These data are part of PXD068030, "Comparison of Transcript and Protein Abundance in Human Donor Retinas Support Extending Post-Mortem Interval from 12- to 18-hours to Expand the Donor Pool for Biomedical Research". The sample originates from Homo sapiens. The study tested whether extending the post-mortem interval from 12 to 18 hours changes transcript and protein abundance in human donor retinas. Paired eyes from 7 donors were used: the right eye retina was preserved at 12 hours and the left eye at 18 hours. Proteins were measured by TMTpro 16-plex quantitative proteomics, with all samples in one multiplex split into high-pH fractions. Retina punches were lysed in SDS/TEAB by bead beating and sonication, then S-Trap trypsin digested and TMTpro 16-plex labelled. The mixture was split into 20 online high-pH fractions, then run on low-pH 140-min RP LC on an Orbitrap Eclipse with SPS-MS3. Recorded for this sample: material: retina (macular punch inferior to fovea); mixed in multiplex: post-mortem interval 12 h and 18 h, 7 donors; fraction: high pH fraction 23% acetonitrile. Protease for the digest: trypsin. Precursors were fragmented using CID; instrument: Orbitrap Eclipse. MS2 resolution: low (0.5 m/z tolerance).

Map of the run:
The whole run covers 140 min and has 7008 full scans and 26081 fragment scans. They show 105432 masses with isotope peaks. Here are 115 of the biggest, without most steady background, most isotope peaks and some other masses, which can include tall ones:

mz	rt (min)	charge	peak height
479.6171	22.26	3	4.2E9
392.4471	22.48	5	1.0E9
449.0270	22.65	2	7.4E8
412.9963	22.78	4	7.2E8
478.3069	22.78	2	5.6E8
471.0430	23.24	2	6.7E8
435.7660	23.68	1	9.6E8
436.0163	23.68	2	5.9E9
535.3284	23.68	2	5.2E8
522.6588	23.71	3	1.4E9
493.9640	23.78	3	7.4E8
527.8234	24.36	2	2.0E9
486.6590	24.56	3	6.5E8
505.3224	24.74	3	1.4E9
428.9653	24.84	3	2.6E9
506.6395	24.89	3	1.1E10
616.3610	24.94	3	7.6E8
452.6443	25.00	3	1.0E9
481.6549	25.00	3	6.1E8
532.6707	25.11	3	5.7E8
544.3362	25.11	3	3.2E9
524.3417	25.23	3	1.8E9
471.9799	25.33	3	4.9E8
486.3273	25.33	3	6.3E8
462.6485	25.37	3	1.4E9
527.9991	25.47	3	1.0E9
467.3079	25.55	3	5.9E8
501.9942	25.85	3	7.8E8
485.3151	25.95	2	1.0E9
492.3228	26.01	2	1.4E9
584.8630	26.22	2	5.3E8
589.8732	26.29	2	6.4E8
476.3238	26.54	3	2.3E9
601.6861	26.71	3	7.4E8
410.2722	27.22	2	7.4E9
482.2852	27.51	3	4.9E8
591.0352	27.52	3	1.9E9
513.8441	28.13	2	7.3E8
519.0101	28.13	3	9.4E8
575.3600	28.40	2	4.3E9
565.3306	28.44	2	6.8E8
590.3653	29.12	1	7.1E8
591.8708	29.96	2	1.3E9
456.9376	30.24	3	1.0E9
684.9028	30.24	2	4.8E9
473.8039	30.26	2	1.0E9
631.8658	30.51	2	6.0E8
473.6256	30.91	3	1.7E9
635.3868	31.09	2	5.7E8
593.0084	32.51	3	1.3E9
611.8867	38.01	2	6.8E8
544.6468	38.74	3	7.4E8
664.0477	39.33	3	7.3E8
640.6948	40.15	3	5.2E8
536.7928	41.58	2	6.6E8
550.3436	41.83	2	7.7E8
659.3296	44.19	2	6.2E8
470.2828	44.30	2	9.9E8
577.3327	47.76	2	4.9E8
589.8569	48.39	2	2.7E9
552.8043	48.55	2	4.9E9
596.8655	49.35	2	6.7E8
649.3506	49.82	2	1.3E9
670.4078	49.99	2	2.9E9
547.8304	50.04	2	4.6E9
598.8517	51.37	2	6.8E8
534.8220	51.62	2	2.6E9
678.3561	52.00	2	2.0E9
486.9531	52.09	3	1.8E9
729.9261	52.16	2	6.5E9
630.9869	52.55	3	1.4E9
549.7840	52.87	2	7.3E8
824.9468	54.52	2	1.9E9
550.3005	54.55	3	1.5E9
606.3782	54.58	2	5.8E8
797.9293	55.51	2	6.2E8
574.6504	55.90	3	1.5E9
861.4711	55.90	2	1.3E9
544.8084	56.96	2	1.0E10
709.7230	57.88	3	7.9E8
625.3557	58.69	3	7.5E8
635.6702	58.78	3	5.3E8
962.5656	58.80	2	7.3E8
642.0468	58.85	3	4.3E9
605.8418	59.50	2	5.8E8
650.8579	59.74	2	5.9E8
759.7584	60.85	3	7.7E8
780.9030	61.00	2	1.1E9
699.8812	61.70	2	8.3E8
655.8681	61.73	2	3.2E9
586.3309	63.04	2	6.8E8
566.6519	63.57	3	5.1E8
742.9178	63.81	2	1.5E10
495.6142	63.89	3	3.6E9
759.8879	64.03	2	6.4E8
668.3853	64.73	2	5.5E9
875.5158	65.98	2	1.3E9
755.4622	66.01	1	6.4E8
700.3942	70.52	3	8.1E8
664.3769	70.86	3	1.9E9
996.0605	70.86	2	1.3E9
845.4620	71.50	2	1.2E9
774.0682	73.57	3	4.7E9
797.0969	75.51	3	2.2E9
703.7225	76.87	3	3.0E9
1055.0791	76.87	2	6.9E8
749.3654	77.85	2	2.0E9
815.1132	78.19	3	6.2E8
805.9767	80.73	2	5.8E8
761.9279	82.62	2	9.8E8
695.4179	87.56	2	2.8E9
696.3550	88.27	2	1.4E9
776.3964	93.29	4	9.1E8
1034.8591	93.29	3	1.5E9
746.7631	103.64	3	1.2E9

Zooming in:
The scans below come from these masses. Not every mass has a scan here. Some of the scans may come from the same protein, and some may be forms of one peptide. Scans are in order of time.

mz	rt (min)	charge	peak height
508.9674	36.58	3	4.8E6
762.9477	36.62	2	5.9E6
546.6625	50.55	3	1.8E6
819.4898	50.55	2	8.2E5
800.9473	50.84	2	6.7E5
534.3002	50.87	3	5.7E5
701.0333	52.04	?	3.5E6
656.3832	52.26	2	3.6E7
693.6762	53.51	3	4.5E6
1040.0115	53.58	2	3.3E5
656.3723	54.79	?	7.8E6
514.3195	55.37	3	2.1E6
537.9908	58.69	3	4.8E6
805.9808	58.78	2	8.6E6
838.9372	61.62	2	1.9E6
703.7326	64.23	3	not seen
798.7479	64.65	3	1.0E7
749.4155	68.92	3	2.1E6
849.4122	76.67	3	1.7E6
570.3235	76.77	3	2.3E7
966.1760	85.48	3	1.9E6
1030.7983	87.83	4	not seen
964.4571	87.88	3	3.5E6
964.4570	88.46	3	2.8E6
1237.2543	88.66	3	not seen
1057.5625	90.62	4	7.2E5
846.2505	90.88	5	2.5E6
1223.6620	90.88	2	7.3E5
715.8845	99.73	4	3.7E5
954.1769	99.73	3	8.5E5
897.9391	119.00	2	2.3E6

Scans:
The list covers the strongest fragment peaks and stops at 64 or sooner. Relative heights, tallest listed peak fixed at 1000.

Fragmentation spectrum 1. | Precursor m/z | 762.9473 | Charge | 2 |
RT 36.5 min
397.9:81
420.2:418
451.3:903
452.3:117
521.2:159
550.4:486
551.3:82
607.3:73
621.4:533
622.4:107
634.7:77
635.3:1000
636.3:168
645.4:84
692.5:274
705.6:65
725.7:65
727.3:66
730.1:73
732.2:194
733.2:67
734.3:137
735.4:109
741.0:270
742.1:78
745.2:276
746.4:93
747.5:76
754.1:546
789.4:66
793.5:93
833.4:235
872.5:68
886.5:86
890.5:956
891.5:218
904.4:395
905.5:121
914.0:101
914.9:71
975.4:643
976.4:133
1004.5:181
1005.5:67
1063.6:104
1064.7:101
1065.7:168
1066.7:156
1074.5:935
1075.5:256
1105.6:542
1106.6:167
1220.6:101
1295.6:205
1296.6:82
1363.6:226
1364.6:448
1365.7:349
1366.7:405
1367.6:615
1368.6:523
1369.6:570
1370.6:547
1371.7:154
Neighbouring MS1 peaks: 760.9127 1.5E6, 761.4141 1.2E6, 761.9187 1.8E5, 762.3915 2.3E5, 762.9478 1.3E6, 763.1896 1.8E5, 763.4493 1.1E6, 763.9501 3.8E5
Candidates:
1. (tmtpro)-DTNPTAAVK(tmtpro): almost certain, 99%
Fragment ions: 635.3 b3, 890.5 y6, 1074.5 b8, 451.3 y1, 975.4 b7, 754.1 prec-H2O^2, 1105.6 y8, 621.4 y3, 550.4 y2, 420.2 b1, 904.4 b6, 692.5 y4, 1075.5 b8 iso1, 833.4 b5, 891.5 y6 iso1, 732.2 b4, 1004.5 y7, 636.3 b3 iso1, 1106.6 y8 iso1, 521.2 b2, 976.4 b7 iso1, 905.5 b6 iso1, 452.3 y1 iso1, 622.4 y3 iso1, 793.5 y5, 886.5 b6-H2O, 551.3 y2 iso1, 607.3 a3, 872.5 y6-H2O, 1005.5 y7 iso1, 733.2 b4 iso1

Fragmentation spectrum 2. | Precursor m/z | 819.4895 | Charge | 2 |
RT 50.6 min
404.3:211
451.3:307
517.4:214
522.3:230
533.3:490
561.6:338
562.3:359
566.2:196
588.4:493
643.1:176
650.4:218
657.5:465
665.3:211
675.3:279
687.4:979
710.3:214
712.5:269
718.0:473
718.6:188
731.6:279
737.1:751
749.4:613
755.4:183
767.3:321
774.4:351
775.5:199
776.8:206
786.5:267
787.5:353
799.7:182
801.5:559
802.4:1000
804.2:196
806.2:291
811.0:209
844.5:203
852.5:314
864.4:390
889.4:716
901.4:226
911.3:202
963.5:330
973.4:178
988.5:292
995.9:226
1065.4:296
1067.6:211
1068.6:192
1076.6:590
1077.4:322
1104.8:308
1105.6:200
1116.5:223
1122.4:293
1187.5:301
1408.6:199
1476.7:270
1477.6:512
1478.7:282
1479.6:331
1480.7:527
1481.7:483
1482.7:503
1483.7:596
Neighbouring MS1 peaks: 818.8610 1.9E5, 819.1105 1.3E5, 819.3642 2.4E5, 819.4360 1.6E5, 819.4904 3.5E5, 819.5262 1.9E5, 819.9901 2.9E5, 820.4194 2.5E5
Candidates:
1. (tmtpro)-EQLVDVQAK(tmtpro): almost certain, 99%
Fragment ions: 889.4 b5, 749.4 y4, 1076.6 y7, 864.4 y5, 562.3 b2, 774.4 b4, 963.5 y6, 1077.4 y7 iso1, 451.3 y1, 1187.5 b8, 988.5 b6, 675.3 b3, 522.3 y2, 1116.5 b7, 650.4 y3, 775.5 b4 iso1

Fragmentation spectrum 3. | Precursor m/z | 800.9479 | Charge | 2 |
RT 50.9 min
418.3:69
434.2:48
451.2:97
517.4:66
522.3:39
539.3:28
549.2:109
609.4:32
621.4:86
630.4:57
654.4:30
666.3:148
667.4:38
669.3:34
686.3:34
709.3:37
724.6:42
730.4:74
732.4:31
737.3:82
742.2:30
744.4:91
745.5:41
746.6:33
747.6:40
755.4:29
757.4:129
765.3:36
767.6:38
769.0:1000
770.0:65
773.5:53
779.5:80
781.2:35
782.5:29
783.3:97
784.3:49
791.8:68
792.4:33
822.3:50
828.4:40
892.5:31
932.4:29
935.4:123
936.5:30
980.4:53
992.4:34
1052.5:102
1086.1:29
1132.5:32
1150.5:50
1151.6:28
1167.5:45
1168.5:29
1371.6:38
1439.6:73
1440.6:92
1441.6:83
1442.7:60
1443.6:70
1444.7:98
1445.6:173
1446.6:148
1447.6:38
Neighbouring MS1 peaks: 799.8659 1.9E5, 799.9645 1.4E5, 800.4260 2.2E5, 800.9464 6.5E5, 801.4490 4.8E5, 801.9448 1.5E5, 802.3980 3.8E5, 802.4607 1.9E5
Candidates:
1. (tmtpro)-EDC(cam)LLGSAK(tmtpro): almost certain, 99%
Fragment ions: 666.3 y4, 935.4 b5, 549.2 b2, 1052.5 y7, 451.2 y1, 779.5 y5, 822.3 b4, 1150.5 b8, 1167.5 y8, 522.3 y2, 667.4 y4 iso1, 709.3 b3, 992.4 b6, 609.4 y3, 1132.5 b8-H2O, 892.5 y6, 936.5 b5 iso1, 1168.5 y8 iso1, 1151.6 b8 iso1

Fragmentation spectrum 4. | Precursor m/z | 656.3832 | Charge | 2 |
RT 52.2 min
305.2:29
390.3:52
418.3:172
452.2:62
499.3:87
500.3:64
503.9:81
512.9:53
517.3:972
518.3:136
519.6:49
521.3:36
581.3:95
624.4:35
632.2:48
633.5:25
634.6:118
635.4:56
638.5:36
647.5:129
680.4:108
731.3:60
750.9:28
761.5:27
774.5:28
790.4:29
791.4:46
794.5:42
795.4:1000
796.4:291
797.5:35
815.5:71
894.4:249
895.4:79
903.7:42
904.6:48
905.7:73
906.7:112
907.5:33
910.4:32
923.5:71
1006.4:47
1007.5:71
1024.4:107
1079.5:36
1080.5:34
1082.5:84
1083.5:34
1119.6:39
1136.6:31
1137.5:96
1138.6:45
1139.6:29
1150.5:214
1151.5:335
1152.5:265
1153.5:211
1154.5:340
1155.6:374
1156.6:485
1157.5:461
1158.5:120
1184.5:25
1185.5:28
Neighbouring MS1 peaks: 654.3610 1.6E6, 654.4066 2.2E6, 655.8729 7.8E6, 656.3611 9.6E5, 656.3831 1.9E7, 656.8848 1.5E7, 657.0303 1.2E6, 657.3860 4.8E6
Candidates:
1. (tmtpro)-LYVDQTLR: almost certain, 99%
Fragment ions: 795.4 b4, 517.3 y4, 796.4 b4 iso1, 894.4 y7, 418.3 b1, 518.3 y4 iso1, 647.5 prec-H2O^2, 680.4 b3, 1024.4 b6, 1137.5 b7, 581.3 b2, 499.3 y4-H2O, 895.4 y7 iso1, 1007.5 b6-NH3, 923.5 b5, 731.3 y6, 390.3 a1, 1006.4 b6-H2O, 1138.6 b7 iso1, 1119.6 b7-H2O

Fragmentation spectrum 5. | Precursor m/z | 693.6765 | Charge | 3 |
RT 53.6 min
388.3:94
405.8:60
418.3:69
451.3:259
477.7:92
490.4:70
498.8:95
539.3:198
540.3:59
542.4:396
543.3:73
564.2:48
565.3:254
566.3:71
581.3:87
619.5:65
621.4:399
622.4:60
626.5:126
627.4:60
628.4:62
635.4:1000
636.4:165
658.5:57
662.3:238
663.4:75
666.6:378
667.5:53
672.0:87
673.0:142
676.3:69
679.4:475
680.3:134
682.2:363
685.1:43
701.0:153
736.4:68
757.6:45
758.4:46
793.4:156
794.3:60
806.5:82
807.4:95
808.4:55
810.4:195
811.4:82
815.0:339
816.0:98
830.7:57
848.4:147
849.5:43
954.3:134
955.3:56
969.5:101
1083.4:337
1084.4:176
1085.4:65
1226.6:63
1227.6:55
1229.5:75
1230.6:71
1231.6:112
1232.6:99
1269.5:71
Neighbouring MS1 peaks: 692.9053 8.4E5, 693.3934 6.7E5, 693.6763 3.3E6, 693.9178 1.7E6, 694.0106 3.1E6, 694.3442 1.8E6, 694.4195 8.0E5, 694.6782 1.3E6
Candidates:
1. (tmtpro)-STNEAM(ox)EWMNNK(tmtpro): almost certain, 99%
Fragment ions: 635.4 b8^2, 679.4 y3, 542.4 b7^2, 815.0 b11^2, 1083.4 b7, 451.3 y1, 565.3 y2, 662.3 y3-NH3, 810.4 y4, 1084.4 b7 iso1, 793.4 y4-NH3, 701.0 b9^2, 954.3 b6, 680.3 y3 iso1, 626.5 b8-H2O^2, 498.8 y5^2, 807.4 b5, 477.7 b6^2, 811.4 y4 iso1, 663.4 y3-NH3 iso1, 566.3 y2 iso1, 1269.5 b8, 736.4 b4, 405.8 y4^2, 794.3 y4-NH3 iso1, 955.3 b6 iso1, 808.4 b5 iso1

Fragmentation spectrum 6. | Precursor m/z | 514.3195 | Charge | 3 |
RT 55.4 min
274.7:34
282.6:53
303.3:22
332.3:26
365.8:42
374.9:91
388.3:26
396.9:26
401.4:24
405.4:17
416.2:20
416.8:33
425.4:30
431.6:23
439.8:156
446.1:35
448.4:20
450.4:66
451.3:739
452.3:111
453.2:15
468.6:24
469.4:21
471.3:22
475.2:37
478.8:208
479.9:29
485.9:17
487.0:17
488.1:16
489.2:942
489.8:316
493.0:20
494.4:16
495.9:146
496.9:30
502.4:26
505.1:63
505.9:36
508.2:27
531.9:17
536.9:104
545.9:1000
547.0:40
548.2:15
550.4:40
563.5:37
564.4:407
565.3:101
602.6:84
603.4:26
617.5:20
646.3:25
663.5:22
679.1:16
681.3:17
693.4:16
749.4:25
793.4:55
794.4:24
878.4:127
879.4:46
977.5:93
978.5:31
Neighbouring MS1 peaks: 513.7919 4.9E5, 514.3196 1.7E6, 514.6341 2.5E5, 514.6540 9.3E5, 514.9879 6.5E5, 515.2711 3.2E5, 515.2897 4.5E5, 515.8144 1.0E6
Candidates:
1. (tmtpro)-LTTEEVIK(tmtpro): more likely than not, 75%
Fragment ions: 545.9 b7^2, 489.2 b6^2, 451.3 y1, 564.4 y2, 439.8 b5^2, 878.4 b5, 452.3 y1 iso1, 536.9 b7-H2O^2, 565.3 y2 iso1, 977.5 b6, 879.4 b5 iso1, 978.5 b6 iso1, 396.9 y4^2, 749.4 b4, 663.5 y3

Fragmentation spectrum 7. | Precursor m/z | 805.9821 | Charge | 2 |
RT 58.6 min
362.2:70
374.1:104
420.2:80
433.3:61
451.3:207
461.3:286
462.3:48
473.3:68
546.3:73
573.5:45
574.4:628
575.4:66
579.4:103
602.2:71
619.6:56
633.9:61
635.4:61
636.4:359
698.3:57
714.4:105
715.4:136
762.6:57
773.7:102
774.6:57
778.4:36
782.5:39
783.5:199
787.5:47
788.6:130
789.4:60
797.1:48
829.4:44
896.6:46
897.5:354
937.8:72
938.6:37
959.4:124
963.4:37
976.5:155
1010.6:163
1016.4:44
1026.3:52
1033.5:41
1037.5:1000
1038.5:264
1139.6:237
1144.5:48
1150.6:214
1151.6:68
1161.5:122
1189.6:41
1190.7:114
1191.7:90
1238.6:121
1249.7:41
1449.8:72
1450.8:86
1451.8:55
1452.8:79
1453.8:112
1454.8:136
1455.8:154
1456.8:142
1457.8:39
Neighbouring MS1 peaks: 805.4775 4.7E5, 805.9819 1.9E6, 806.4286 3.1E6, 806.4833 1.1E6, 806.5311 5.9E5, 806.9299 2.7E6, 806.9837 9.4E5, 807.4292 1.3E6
Candidates:
1. (tmtpro)-GVIPPEVGNVAVR: highly likely, 90%
Fragment ions: 1037.5 y10, 574.4 b3, 897.5 b6, 461.3 b2, 1038.5 y10 iso1, 1139.6 a9, 1150.6 y11, 714.4 y7, 546.3 a3, 362.2 b1, 1151.6 y11 iso1, 575.4 b3 iso1, 433.3 a2, 797.1 prec-H2O^2, 462.3 b2 iso1

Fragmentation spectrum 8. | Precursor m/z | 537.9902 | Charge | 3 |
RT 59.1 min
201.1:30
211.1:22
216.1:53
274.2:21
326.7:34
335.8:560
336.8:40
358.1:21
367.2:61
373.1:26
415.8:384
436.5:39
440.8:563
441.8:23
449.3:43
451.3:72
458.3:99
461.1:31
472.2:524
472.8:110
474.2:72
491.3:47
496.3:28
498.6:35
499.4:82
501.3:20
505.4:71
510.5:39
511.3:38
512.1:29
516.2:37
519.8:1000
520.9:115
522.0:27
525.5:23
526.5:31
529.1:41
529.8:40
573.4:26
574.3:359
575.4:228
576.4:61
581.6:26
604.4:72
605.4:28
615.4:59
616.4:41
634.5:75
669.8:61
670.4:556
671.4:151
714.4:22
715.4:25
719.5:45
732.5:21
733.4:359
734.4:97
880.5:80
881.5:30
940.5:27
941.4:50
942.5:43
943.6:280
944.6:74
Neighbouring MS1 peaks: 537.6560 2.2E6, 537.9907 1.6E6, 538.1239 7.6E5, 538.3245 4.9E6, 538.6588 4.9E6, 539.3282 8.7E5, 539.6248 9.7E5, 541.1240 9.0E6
Candidates: unknown

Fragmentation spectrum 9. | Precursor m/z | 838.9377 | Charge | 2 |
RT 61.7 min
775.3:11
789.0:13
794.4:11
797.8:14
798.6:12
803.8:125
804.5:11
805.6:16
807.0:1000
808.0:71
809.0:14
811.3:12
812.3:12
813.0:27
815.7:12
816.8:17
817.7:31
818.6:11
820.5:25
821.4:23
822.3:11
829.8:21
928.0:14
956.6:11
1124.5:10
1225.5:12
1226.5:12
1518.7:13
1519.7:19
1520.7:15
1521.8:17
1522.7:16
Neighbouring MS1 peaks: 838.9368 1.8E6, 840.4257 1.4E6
Candidates:
1. (tmtpro)-M(ox)TSGMYLGEIVR: about even, 60%
Fragment ions: 829.8 prec-H2O^2

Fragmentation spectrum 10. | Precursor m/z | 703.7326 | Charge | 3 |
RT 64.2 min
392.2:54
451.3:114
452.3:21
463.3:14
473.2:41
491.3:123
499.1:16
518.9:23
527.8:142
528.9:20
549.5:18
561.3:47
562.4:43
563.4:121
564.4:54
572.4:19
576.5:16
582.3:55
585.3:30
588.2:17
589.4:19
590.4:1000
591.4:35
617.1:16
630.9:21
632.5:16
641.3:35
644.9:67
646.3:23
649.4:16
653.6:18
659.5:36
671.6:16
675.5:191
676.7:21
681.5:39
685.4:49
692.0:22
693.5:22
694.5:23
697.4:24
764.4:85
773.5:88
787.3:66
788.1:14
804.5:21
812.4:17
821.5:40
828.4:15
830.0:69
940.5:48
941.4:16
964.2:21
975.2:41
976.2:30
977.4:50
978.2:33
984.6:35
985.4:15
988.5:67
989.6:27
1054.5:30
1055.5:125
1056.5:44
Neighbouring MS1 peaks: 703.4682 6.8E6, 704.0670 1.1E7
Candidates:
1. (tmtpro)-VLENVEHYQELK(tmtpro): almost certain, 99%
Fragment ions: 675.5 y8^2 or y3-H2O, 563.4 b7^2, 451.3 y1, 773.5 b10^2, 764.4 b10-H2O^2, 830.0 b11^2, 644.9 b8^2, 988.5 b6, 561.3 y6^2, 821.5 y4, 984.6 y5, 989.6 b6 iso1, 646.3 b3, 693.5 y3, 452.3 y1 iso1, 804.5 y4-NH3, 985.4 y5 iso1

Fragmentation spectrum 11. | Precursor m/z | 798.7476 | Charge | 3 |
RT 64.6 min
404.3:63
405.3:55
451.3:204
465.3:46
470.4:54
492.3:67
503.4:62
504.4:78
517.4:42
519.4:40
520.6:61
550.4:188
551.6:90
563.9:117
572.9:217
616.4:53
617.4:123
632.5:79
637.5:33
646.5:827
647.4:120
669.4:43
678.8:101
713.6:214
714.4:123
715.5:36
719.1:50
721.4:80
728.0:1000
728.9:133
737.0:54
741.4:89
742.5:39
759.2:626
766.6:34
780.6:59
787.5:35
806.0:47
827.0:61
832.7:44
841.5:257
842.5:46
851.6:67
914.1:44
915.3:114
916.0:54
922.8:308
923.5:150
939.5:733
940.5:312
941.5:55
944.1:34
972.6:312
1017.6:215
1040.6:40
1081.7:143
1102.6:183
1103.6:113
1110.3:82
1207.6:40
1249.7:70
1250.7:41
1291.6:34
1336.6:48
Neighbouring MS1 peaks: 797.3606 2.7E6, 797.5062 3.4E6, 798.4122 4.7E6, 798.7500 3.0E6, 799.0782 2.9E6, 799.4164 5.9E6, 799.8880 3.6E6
Candidates:
1. (tmtpro)-HVQMESQFYPTPNEIIR as its M+1 isotope: almost certain, 99%
Fragment ions: 728.0 b9^2, 646.5 b8^2, 939.5 y8, 940.5 y8 iso1, 572.9 b7^2, 1102.6 y9, 923.5 b13-H2O^2, 1103.6 y9 iso1, 551.6 y9^2, 741.4 y6, 1110.3 b16^2, 1249.7 y10, 827.0 b11^2, 470.4 y8^2, 465.3 b5^2, 669.4 b3, 1250.7 y10 iso1, 742.5 y6 iso1, 1291.6 b8

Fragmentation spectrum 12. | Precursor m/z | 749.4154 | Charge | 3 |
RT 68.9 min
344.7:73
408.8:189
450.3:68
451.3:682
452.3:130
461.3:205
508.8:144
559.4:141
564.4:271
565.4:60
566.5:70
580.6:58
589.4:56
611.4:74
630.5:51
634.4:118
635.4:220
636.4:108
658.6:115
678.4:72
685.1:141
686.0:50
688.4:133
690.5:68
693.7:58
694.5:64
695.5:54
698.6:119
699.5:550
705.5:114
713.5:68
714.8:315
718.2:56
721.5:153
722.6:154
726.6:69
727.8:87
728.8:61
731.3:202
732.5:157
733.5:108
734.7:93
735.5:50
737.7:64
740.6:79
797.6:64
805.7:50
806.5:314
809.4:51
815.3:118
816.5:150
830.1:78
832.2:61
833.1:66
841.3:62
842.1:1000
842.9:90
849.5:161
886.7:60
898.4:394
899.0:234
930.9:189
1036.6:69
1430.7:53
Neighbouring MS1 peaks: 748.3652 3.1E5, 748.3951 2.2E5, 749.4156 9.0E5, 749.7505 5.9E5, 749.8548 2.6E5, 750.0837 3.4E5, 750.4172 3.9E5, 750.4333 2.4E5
Candidates:
1. (tmtpro)-RQVQSLTC(triox)EVDALK(tmtpro): highly likely, 90%
Fragment ions: 842.1 b12^2, 451.3 y1, 699.5 b9^2, 898.4 b13^2, 806.5 b11^2, 564.4 y2, 635.4 y3, 461.3 b1, 408.8 b4^2, 849.5 y5, 816.5 b4, 508.8 b6^2, 559.4 b7^2, 688.4 b3, 636.4 y3 iso1, 344.7 b3^2, 690.5 b9-H2O^2, 589.4 b2, 1430.7 y10

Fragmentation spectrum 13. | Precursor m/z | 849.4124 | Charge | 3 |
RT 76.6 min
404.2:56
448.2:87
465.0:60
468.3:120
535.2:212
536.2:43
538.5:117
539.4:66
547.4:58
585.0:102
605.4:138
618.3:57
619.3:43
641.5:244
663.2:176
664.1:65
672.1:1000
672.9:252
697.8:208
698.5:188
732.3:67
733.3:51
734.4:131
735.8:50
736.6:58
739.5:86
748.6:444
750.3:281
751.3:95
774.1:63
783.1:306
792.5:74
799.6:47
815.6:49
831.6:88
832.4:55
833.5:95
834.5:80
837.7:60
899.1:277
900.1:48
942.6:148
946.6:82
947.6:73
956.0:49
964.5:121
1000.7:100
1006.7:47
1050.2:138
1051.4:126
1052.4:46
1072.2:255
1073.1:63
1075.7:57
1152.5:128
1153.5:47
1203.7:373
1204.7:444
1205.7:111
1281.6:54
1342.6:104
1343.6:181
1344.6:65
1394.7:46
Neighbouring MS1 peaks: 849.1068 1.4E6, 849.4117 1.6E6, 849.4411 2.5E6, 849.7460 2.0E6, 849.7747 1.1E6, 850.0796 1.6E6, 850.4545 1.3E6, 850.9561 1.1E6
Candidates:
1. (tmtpro)-YPNISC(cam)ELLTSDVSQMNDR: almost certain, 99%
Fragment ions: 748.6 b10^2, 783.1 b11-H2O^2, 750.3 y6, 899.1 b13^2, 1072.2 b16^2, 641.5 b8^2, 535.2 y4, 697.8 b9^2, 663.2 y5, 942.6 b14^2, 1152.5 y10, 964.5 y8, 468.3 b1, 585.0 b7^2, 751.3 y6 iso1, 739.5 b10-H2O^2, 792.5 b4, 732.3 y6-H2O, 664.1 y5 iso1, 547.4 b2-H2O, 404.2 y3, 1281.6 b8, 1153.5 y10 iso1, 1006.7 b15^2, 1394.7 b9, 536.2 y4 iso1

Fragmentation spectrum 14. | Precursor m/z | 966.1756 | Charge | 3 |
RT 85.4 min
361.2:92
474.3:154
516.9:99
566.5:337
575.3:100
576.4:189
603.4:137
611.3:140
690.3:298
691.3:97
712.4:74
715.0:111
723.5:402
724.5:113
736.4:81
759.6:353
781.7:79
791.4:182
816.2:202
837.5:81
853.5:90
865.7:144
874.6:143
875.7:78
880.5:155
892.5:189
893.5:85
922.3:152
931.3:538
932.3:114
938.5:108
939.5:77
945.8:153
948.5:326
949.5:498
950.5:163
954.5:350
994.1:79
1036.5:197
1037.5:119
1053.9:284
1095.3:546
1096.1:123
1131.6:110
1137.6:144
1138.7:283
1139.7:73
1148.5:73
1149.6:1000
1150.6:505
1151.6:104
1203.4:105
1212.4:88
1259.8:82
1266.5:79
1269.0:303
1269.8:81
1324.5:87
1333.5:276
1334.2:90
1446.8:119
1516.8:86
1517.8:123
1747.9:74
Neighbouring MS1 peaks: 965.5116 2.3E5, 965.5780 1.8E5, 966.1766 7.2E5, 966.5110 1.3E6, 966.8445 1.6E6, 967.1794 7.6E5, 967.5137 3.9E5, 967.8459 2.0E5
Candidates:
1. (tmtpro)-ATVFPETVPSLALETSGTTSELEGR: almost certain, 99%
Fragment ions: 1149.6 b8, 1095.3 b19-H2O^2, 931.3 b15^2, 1150.6 b8 iso1, 949.5 y9 or b6, 723.5 b4, 759.6 b12^2, 1269.0 b22^2, 690.3 y6, 1053.9 b18^2, 1138.7 b20-H2O^2, 1333.5 b23^2, 816.2 b13^2, 1036.5 y10, 576.4 b3, 892.5 y8, 791.4 y7, 880.5 b14^2, 474.3 y4, 865.7 y17-H2O^2, 1137.6 y11, 874.6 y17^2, 603.4 y5, 1517.8 b12, 1037.5 y10 iso1, 1446.8 b11, 724.5 b4 iso1, 1131.6 b8-H2O, 575.3 b8^2, 691.3 y6 iso1, 361.2 y3, 1212.4 b21^2, 1324.5 b23-H2O^2, 893.5 y8 iso1, 1259.8 b22-H2O^2, 1266.5 y12, 994.1 b17-H2O^2, 1747.9 y17

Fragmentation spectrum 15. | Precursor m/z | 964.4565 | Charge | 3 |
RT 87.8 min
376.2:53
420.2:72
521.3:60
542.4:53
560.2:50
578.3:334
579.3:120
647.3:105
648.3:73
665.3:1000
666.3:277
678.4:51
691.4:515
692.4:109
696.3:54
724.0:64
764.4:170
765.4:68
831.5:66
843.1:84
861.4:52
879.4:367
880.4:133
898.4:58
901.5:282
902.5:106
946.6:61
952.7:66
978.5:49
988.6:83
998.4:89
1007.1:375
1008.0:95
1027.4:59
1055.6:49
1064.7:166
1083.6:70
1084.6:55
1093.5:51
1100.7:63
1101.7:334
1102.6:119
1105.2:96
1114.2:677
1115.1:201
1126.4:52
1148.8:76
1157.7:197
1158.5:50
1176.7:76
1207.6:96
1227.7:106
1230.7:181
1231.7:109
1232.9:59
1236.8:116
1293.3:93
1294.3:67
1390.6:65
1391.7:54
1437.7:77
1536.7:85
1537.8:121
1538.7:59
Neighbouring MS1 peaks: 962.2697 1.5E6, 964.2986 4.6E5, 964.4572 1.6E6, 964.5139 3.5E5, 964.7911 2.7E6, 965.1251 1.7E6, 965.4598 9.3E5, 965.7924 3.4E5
Candidates:
1. (tmtpro)-ASDLPLSIEC(cam)FM(ox)NDVDVSGTMNR: almost certain, 99%
Fragment ions: 665.3 y6, 1114.2 b17^2, 691.4 b4, 1007.1 b15^2, 879.4 y8, 1101.7 b8, 578.3 y5 or b3, 901.5 b6, 666.3 y6 iso1, 1157.7 y20^2 or b18^2, 1230.7 b9, 764.4 y7, 1064.7 b16^2, 880.4 y8 iso1, 1537.8 b11, 1102.6 b8 iso1, 1236.8 b20^2, 1231.7 b9 iso1, 692.4 b4 iso1, 1227.7 b20-H2O^2, 902.5 b6 iso1, 647.3 y6-H2O, 1207.6 y11, 1105.2 b17-H2O^2, 1293.3 b21-H2O^2, 843.1 b12^2, 988.6 b7, 420.2 y3, 1083.6 b8-H2O, 765.4 y7 iso1, 952.7 y16^2, 831.5 y14^2, 1390.6 b10, 521.3 y4, 1538.7 b11 iso1, 1084.6 b8-H2O iso1, 1391.7 b10 iso1, 376.2 b1, 861.4 y8-H2O, 1093.5 y10, 1055.6 b16-H2O^2, 978.5 y9

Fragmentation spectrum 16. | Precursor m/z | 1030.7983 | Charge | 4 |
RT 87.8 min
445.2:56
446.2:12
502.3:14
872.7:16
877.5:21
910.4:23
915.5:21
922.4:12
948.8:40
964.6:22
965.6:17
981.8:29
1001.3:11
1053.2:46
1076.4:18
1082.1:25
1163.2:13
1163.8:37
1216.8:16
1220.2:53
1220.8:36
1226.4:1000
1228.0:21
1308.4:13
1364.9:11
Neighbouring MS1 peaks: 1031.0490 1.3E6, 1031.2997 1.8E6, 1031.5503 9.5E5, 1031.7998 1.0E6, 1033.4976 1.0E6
Candidates:
1. (tmtpro)-LHEEEIQELQAQIQEQHVQIDVDVSK(tmtpro)PDLT: about even, 60%
Fragment ions: 1226.4 b26^3, 445.2 y4, 948.8 b21^3, 981.8 b22^3, 1082.1 b25^3, 910.4 b20^3, 964.6 y6, 877.5 y5, 965.6 y6 iso1, 446.2 y4 iso1

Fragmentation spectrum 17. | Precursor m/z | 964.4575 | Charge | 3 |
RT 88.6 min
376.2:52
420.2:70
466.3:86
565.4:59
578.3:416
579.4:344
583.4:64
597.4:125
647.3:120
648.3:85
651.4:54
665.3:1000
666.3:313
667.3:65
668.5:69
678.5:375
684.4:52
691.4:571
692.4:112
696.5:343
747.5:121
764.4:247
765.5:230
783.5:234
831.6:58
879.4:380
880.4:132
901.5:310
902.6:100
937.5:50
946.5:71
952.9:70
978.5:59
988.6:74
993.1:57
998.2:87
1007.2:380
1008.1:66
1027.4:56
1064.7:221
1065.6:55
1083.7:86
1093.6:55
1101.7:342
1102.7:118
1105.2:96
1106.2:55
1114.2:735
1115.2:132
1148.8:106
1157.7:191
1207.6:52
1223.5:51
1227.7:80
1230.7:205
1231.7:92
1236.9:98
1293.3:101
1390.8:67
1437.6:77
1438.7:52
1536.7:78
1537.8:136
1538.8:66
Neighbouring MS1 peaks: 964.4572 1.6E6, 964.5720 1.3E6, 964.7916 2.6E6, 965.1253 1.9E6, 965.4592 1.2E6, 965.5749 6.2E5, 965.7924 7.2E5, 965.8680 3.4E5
Same precursor as scan 15. Shared peaks include that scan's y3, y6, y7, y8, y9, y10, y11 and y14^2.
Candidates:
1. (tmtpro)-ASDLPLSIEC(cam)FM(ox)NDVDVSGTMNR: almost certain, 99%
Fragment ions: 665.3 y6, 1114.2 b17^2, 691.4 b4, 578.3 y5 or b3, 1007.2 b15^2, 879.4 y8, 1101.7 b8, 666.3 y6 iso1, 901.5 b6, 764.4 y7, 1064.7 b16^2, 1230.7 b9, 1157.7 y20^2 or b18^2, 1537.8 b11, 880.4 y8 iso1, 647.3 y6-H2O, 1102.7 b8 iso1, 692.4 b4 iso1, 1148.8 b18-H2O^2 or y20-H2O^2, 1293.3 b21-H2O^2, 902.6 b6 iso1, 1236.9 b20^2, 1105.2 b17-H2O^2, 1231.7 b9 iso1, 998.2 b15-H2O^2, 1083.7 b8-H2O, 1227.7 b20-H2O^2, 988.6 b7, 420.2 y3, 1390.8 b10, 1538.8 b11 iso1, 978.5 y9, 831.6 y14^2, 1093.6 y10, 1207.6 y11, 376.2 b1

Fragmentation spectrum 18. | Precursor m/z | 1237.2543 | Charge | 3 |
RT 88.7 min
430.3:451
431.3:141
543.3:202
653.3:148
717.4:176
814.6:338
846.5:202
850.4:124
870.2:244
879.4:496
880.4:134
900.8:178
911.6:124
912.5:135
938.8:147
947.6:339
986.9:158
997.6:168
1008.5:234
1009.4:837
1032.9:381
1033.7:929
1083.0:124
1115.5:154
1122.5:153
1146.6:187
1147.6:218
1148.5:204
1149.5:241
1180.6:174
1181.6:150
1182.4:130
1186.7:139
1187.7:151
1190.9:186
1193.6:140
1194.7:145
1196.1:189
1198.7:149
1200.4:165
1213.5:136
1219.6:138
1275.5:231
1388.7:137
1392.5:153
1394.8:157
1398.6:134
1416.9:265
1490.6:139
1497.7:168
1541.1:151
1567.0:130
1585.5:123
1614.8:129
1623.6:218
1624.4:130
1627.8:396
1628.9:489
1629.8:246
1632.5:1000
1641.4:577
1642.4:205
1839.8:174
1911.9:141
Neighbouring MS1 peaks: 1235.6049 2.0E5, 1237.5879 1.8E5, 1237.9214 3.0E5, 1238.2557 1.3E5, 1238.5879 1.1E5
Candidates:
1. (tmtpro)-STC(cam)PEPGDPFGSMATATAPAALEGGWESSLPASR: almost certain, 99%
Fragment ions: 879.4 b5, 1628.9 y16 iso1, 430.3 y4, 1627.8 y16, 1032.9 b18-H2O^2, 814.6 y16^2, 1275.5 y12, 543.3 y5, 846.5 y8, 1146.6 y11, 900.8 y18^2, 717.4 y7, 1839.8 b15, 997.6 b17-H2O^2, 986.9 y20^2, 1392.5 b10, 1541.1 b28^2, 653.3 b3, 431.3 y4 iso1, 1388.7 y13, 880.4 b5 iso1, 850.4 y17^2

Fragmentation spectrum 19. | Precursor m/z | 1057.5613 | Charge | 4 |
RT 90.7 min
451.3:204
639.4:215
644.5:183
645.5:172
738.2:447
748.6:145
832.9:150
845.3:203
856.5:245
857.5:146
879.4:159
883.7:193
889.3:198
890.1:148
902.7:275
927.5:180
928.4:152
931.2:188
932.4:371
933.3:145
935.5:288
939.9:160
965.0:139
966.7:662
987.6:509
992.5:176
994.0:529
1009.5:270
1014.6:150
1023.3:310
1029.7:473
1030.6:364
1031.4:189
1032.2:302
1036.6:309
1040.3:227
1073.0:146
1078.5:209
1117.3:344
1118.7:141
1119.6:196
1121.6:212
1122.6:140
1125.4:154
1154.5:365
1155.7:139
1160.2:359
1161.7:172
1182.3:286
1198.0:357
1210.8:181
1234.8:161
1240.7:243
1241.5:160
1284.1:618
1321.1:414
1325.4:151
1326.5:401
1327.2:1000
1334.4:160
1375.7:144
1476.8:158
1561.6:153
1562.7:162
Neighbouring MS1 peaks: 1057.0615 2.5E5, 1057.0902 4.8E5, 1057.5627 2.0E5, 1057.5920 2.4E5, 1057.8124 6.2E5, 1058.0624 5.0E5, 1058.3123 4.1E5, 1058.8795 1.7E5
Candidates:
1. LHEEEIQELQAQIQEQHVQIDVDVSK(tmtpro)PDLTAALR: almost certain, 99%
Fragment ions: 738.2 y11^2, 1326.5 y32^3, 1117.3 y27^3, 1023.3 y16^2, 1036.6 y25^3, 902.7 y14^2, 856.5 y8, 1240.7 y30^3, 1121.6 b9, 845.3 y13^2 or b14^2, 644.5 y6, 927.5 y22^3, 1562.7 b13 iso1, 879.4 b7, 1561.6 b13, 857.5 y8 iso1, 1073.0 y17^2, 1375.7 y10, 1122.6 b9 iso1

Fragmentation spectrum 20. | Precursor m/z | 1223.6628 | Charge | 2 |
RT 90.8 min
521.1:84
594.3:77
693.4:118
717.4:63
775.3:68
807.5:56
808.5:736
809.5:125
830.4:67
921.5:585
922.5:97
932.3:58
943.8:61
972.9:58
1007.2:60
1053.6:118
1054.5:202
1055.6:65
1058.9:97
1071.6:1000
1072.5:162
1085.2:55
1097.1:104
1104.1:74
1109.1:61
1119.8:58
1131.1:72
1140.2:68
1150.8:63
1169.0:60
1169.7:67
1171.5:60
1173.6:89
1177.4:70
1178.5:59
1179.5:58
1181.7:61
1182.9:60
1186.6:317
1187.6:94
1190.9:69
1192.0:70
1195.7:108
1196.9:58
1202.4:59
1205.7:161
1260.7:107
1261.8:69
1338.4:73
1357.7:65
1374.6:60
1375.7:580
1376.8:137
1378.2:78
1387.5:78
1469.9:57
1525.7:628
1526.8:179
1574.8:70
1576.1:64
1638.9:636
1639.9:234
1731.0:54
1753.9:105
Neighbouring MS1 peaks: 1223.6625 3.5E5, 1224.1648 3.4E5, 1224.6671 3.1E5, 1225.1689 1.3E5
Candidates:
1. (tmtpro)-TSTVDLPIEN(deam)QLLWQIDR: almost certain, 98%
Fragment ions: 1071.6 y8, 808.5 b5, 1638.9 y13, 1525.7 y12, 921.5 b6, 1375.7 b10, 1186.6 y9, 1639.9 y13 iso1, 1054.5 y8-NH3, 1526.8 y12 iso1, 1072.5 y8 iso1, 1376.8 b10 iso1, 809.5 b5 iso1, 1053.6 y8-H2O, 693.4 b4, 1260.7 b9, 1753.9 y14, 922.5 b6 iso1, 1187.6 y9 iso1, 594.3 b3, 1261.8 b9 iso1, 830.4 y6, 1055.6 y8-NH3 iso1, 1357.7 b10-H2O, 717.4 y5

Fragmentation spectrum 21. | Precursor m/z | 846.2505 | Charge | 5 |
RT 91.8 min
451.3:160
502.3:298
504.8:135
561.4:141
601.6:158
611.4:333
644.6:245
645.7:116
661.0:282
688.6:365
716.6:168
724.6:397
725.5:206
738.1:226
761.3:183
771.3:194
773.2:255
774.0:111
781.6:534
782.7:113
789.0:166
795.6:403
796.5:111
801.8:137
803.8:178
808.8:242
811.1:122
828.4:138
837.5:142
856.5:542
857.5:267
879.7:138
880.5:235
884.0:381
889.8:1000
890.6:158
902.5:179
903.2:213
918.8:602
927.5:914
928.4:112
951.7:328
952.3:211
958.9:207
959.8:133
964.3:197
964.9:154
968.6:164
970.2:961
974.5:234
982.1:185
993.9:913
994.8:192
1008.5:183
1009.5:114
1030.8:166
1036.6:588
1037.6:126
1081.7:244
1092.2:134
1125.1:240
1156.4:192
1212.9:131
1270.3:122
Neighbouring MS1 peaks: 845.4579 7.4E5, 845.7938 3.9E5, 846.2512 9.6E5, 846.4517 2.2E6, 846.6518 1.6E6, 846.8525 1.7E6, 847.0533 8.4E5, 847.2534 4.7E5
The same neutral mass as scan 19, in a different charge state. The peaks in common include scan 19's y6, y8, y11^2, y14^2, y22^3 and y25^3.
Candidates:
1. LHEEEIQELQAQIQEQHVQIDVDVSK(tmtpro)PDLTAALR: almost certain, 99%
Fragment ions: 889.8 y21^3, 970.2 y23^3, 927.5 y22^3, 993.9 y24^3, 918.8 b23^3, 1036.6 y25^3, 856.5 y8, 781.6 b13^2, 795.6 y12^2, 688.6 y10^2, 951.7 b24^3, 661.0 b11^2, 857.5 y8 iso1, 644.6 y6, 738.1 y11^2, 1156.4 b19^2, 761.3 y18^3, 1008.5 b8, 902.5 y14^2, 561.4 b9^2, 504.8 b8^2, 1092.2 b18^2, 1212.9 b20^2, 645.7 y6 iso1, 1009.5 b8 iso1

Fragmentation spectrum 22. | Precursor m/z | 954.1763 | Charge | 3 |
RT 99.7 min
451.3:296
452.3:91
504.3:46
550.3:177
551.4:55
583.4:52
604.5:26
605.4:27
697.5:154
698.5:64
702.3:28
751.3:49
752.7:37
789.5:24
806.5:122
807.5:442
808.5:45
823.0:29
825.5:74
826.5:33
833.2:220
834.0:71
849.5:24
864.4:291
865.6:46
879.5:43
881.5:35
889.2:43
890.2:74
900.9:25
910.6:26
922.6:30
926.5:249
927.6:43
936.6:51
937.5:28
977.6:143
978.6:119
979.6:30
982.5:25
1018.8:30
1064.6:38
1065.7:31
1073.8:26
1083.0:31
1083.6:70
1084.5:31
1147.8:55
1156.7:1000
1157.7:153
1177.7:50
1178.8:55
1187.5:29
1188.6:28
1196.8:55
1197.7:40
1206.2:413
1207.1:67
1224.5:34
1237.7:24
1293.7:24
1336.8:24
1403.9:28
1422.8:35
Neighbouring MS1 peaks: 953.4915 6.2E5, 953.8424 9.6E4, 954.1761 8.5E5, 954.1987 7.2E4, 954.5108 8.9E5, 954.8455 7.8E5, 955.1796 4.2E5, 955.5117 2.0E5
Candidates:
1. (tmtpro)-DYPALLSLDENELEEQFVK(tmtpro): almost certain, 99%
Fragment ions: 807.5 y4-H2O, 451.3 y1, 864.4 b5, 833.2 b12^2, 550.3 y2, 697.5 y3, 977.6 b6, 452.3 y1 iso1, 825.5 y4, 1083.6 y6, 698.5 y3 iso1, 1178.8 y7-H2O, 551.4 y2 iso1, 583.4 b2, 936.6 y5-H2O, 1177.7 b8, 865.6 b5 iso1, 1064.6 b7, 1422.8 y9-NH3, 826.5 y4 iso1, 1084.5 y6 iso1

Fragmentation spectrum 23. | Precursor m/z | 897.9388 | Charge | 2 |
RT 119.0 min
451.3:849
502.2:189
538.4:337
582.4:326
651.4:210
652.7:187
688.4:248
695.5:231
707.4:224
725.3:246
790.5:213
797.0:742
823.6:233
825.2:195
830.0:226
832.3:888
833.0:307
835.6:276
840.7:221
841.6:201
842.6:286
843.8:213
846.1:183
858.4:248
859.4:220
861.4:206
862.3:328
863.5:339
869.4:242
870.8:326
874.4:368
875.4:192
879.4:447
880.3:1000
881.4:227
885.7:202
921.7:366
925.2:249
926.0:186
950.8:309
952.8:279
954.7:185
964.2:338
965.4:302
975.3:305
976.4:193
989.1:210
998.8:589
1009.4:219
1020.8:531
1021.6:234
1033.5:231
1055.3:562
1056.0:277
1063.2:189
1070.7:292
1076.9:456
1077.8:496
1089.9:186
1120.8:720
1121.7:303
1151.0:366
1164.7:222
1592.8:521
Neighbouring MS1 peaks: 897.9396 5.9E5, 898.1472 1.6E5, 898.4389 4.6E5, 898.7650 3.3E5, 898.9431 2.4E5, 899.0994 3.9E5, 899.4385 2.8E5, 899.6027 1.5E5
Candidates: none found

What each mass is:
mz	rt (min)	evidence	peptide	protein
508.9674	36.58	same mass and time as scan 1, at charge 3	(tmtpro)-DTNPTAAVK(tmtpro)	HKDC1
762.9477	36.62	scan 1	(tmtpro)-DTNPTAAVK(tmtpro)	HKDC1
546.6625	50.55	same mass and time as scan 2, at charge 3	(tmtpro)-EQLVDVQAK(tmtpro)	HKDC1
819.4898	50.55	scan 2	(tmtpro)-EQLVDVQAK(tmtpro)	HKDC1
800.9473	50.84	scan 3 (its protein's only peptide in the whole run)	(tmtpro)-EDC(cam)LLGSAK(tmtpro)	BBX (rests on one peptide)
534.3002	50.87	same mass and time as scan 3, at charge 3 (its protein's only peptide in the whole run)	(tmtpro)-EDC(cam)LLGSAK(tmtpro)	BBX (rests on one peptide)
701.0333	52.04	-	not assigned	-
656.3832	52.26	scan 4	(tmtpro)-LYVDQTLR	BBS1
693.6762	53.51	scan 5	(tmtpro)-STNEAM(ox)EWMNNK(tmtpro)	HSPA4
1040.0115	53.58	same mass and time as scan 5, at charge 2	(tmtpro)-STNEAM(ox)EWMNNK(tmtpro)	HSPA4
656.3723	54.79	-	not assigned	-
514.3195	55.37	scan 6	(tmtpro)-LTTEEVIK(tmtpro) (uncertain)	PPM1G, if the peptide is right
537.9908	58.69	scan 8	not assigned	-
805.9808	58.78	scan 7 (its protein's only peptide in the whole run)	(tmtpro)-GVIPPEVGNVAVR	ENGASE (rests on one peptide)
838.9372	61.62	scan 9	(tmtpro)-M(ox)TSGMYLGEIVR (uncertain)	HKDC1, if the peptide is right
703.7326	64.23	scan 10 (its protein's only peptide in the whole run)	(tmtpro)-VLENVEHYQELK(tmtpro)	ALG2 (rests on one peptide)
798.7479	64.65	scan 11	(tmtpro)-HVQMESQFYPTPNEIIR as its M+1 isotope	HKDC1
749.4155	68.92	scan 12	(tmtpro)-RQVQSLTC(triox)EVDALK(tmtpro)	VIM
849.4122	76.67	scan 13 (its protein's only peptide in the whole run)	(tmtpro)-YPNISC(cam)ELLTSDVSQMNDR	PPP6R3 (rests on one peptide)
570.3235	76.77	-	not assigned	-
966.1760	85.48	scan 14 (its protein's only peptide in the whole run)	(tmtpro)-ATVFPETVPSLALETSGTTSELEGR	BLTP2 (rests on one peptide)
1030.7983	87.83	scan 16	(tmtpro)-LHEEEIQELQAQIQEQHVQIDVDVSK(tmtpro)PDLT (uncertain)	VIM, if the peptide is right
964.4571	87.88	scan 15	(tmtpro)-ASDLPLSIEC(cam)FM(ox)NDVDVSGTMNR	HSPA4
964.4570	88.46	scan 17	(tmtpro)-ASDLPLSIEC(cam)FM(ox)NDVDVSGTMNR	HSPA4
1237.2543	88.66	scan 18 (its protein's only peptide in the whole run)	(tmtpro)-STC(cam)PEPGDPFGSMATATAPAALEGGWESSLPASR	TMEM221 (rests on one peptide)
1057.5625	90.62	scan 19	LHEEEIQELQAQIQEQHVQIDVDVSK(tmtpro)PDLTAALR	VIM
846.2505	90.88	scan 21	LHEEEIQELQAQIQEQHVQIDVDVSK(tmtpro)PDLTAALR	VIM
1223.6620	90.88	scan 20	(tmtpro)-TSTVDLPIEN(deam)QLLWQIDR	HSPA4
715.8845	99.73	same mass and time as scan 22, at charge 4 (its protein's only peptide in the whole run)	(tmtpro)-DYPALLSLDENELEEQFVK(tmtpro)	MTRFR (rests on one peptide)
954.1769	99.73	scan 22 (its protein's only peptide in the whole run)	(tmtpro)-DYPALLSLDENELEEQFVK(tmtpro)	MTRFR (rests on one peptide)
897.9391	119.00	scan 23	not assigned	-

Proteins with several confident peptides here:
- Scans 1, 2 and 11: 3 peptides of Hexokinase HKDC1 (HKDC1, Q2TB90). These scans cover residues 54-62, 104-120 and 482-490 of its 917 residues. Scan 9 may belong here too.
- Scans 5, 15, 17 and 20: 3 peptides of Heat shock 70 kDa protein 4 (HSPA4, P34932). These scans cover residues 281-303, 574-591 and 737-748 of its 840 residues.
- Scans 12, 19 and 21: 2 peptides of Vimentin (VIM, P08670). These scans cover residues 237-270 and 321-334 of its 466 residues. Scan 16 may belong here too.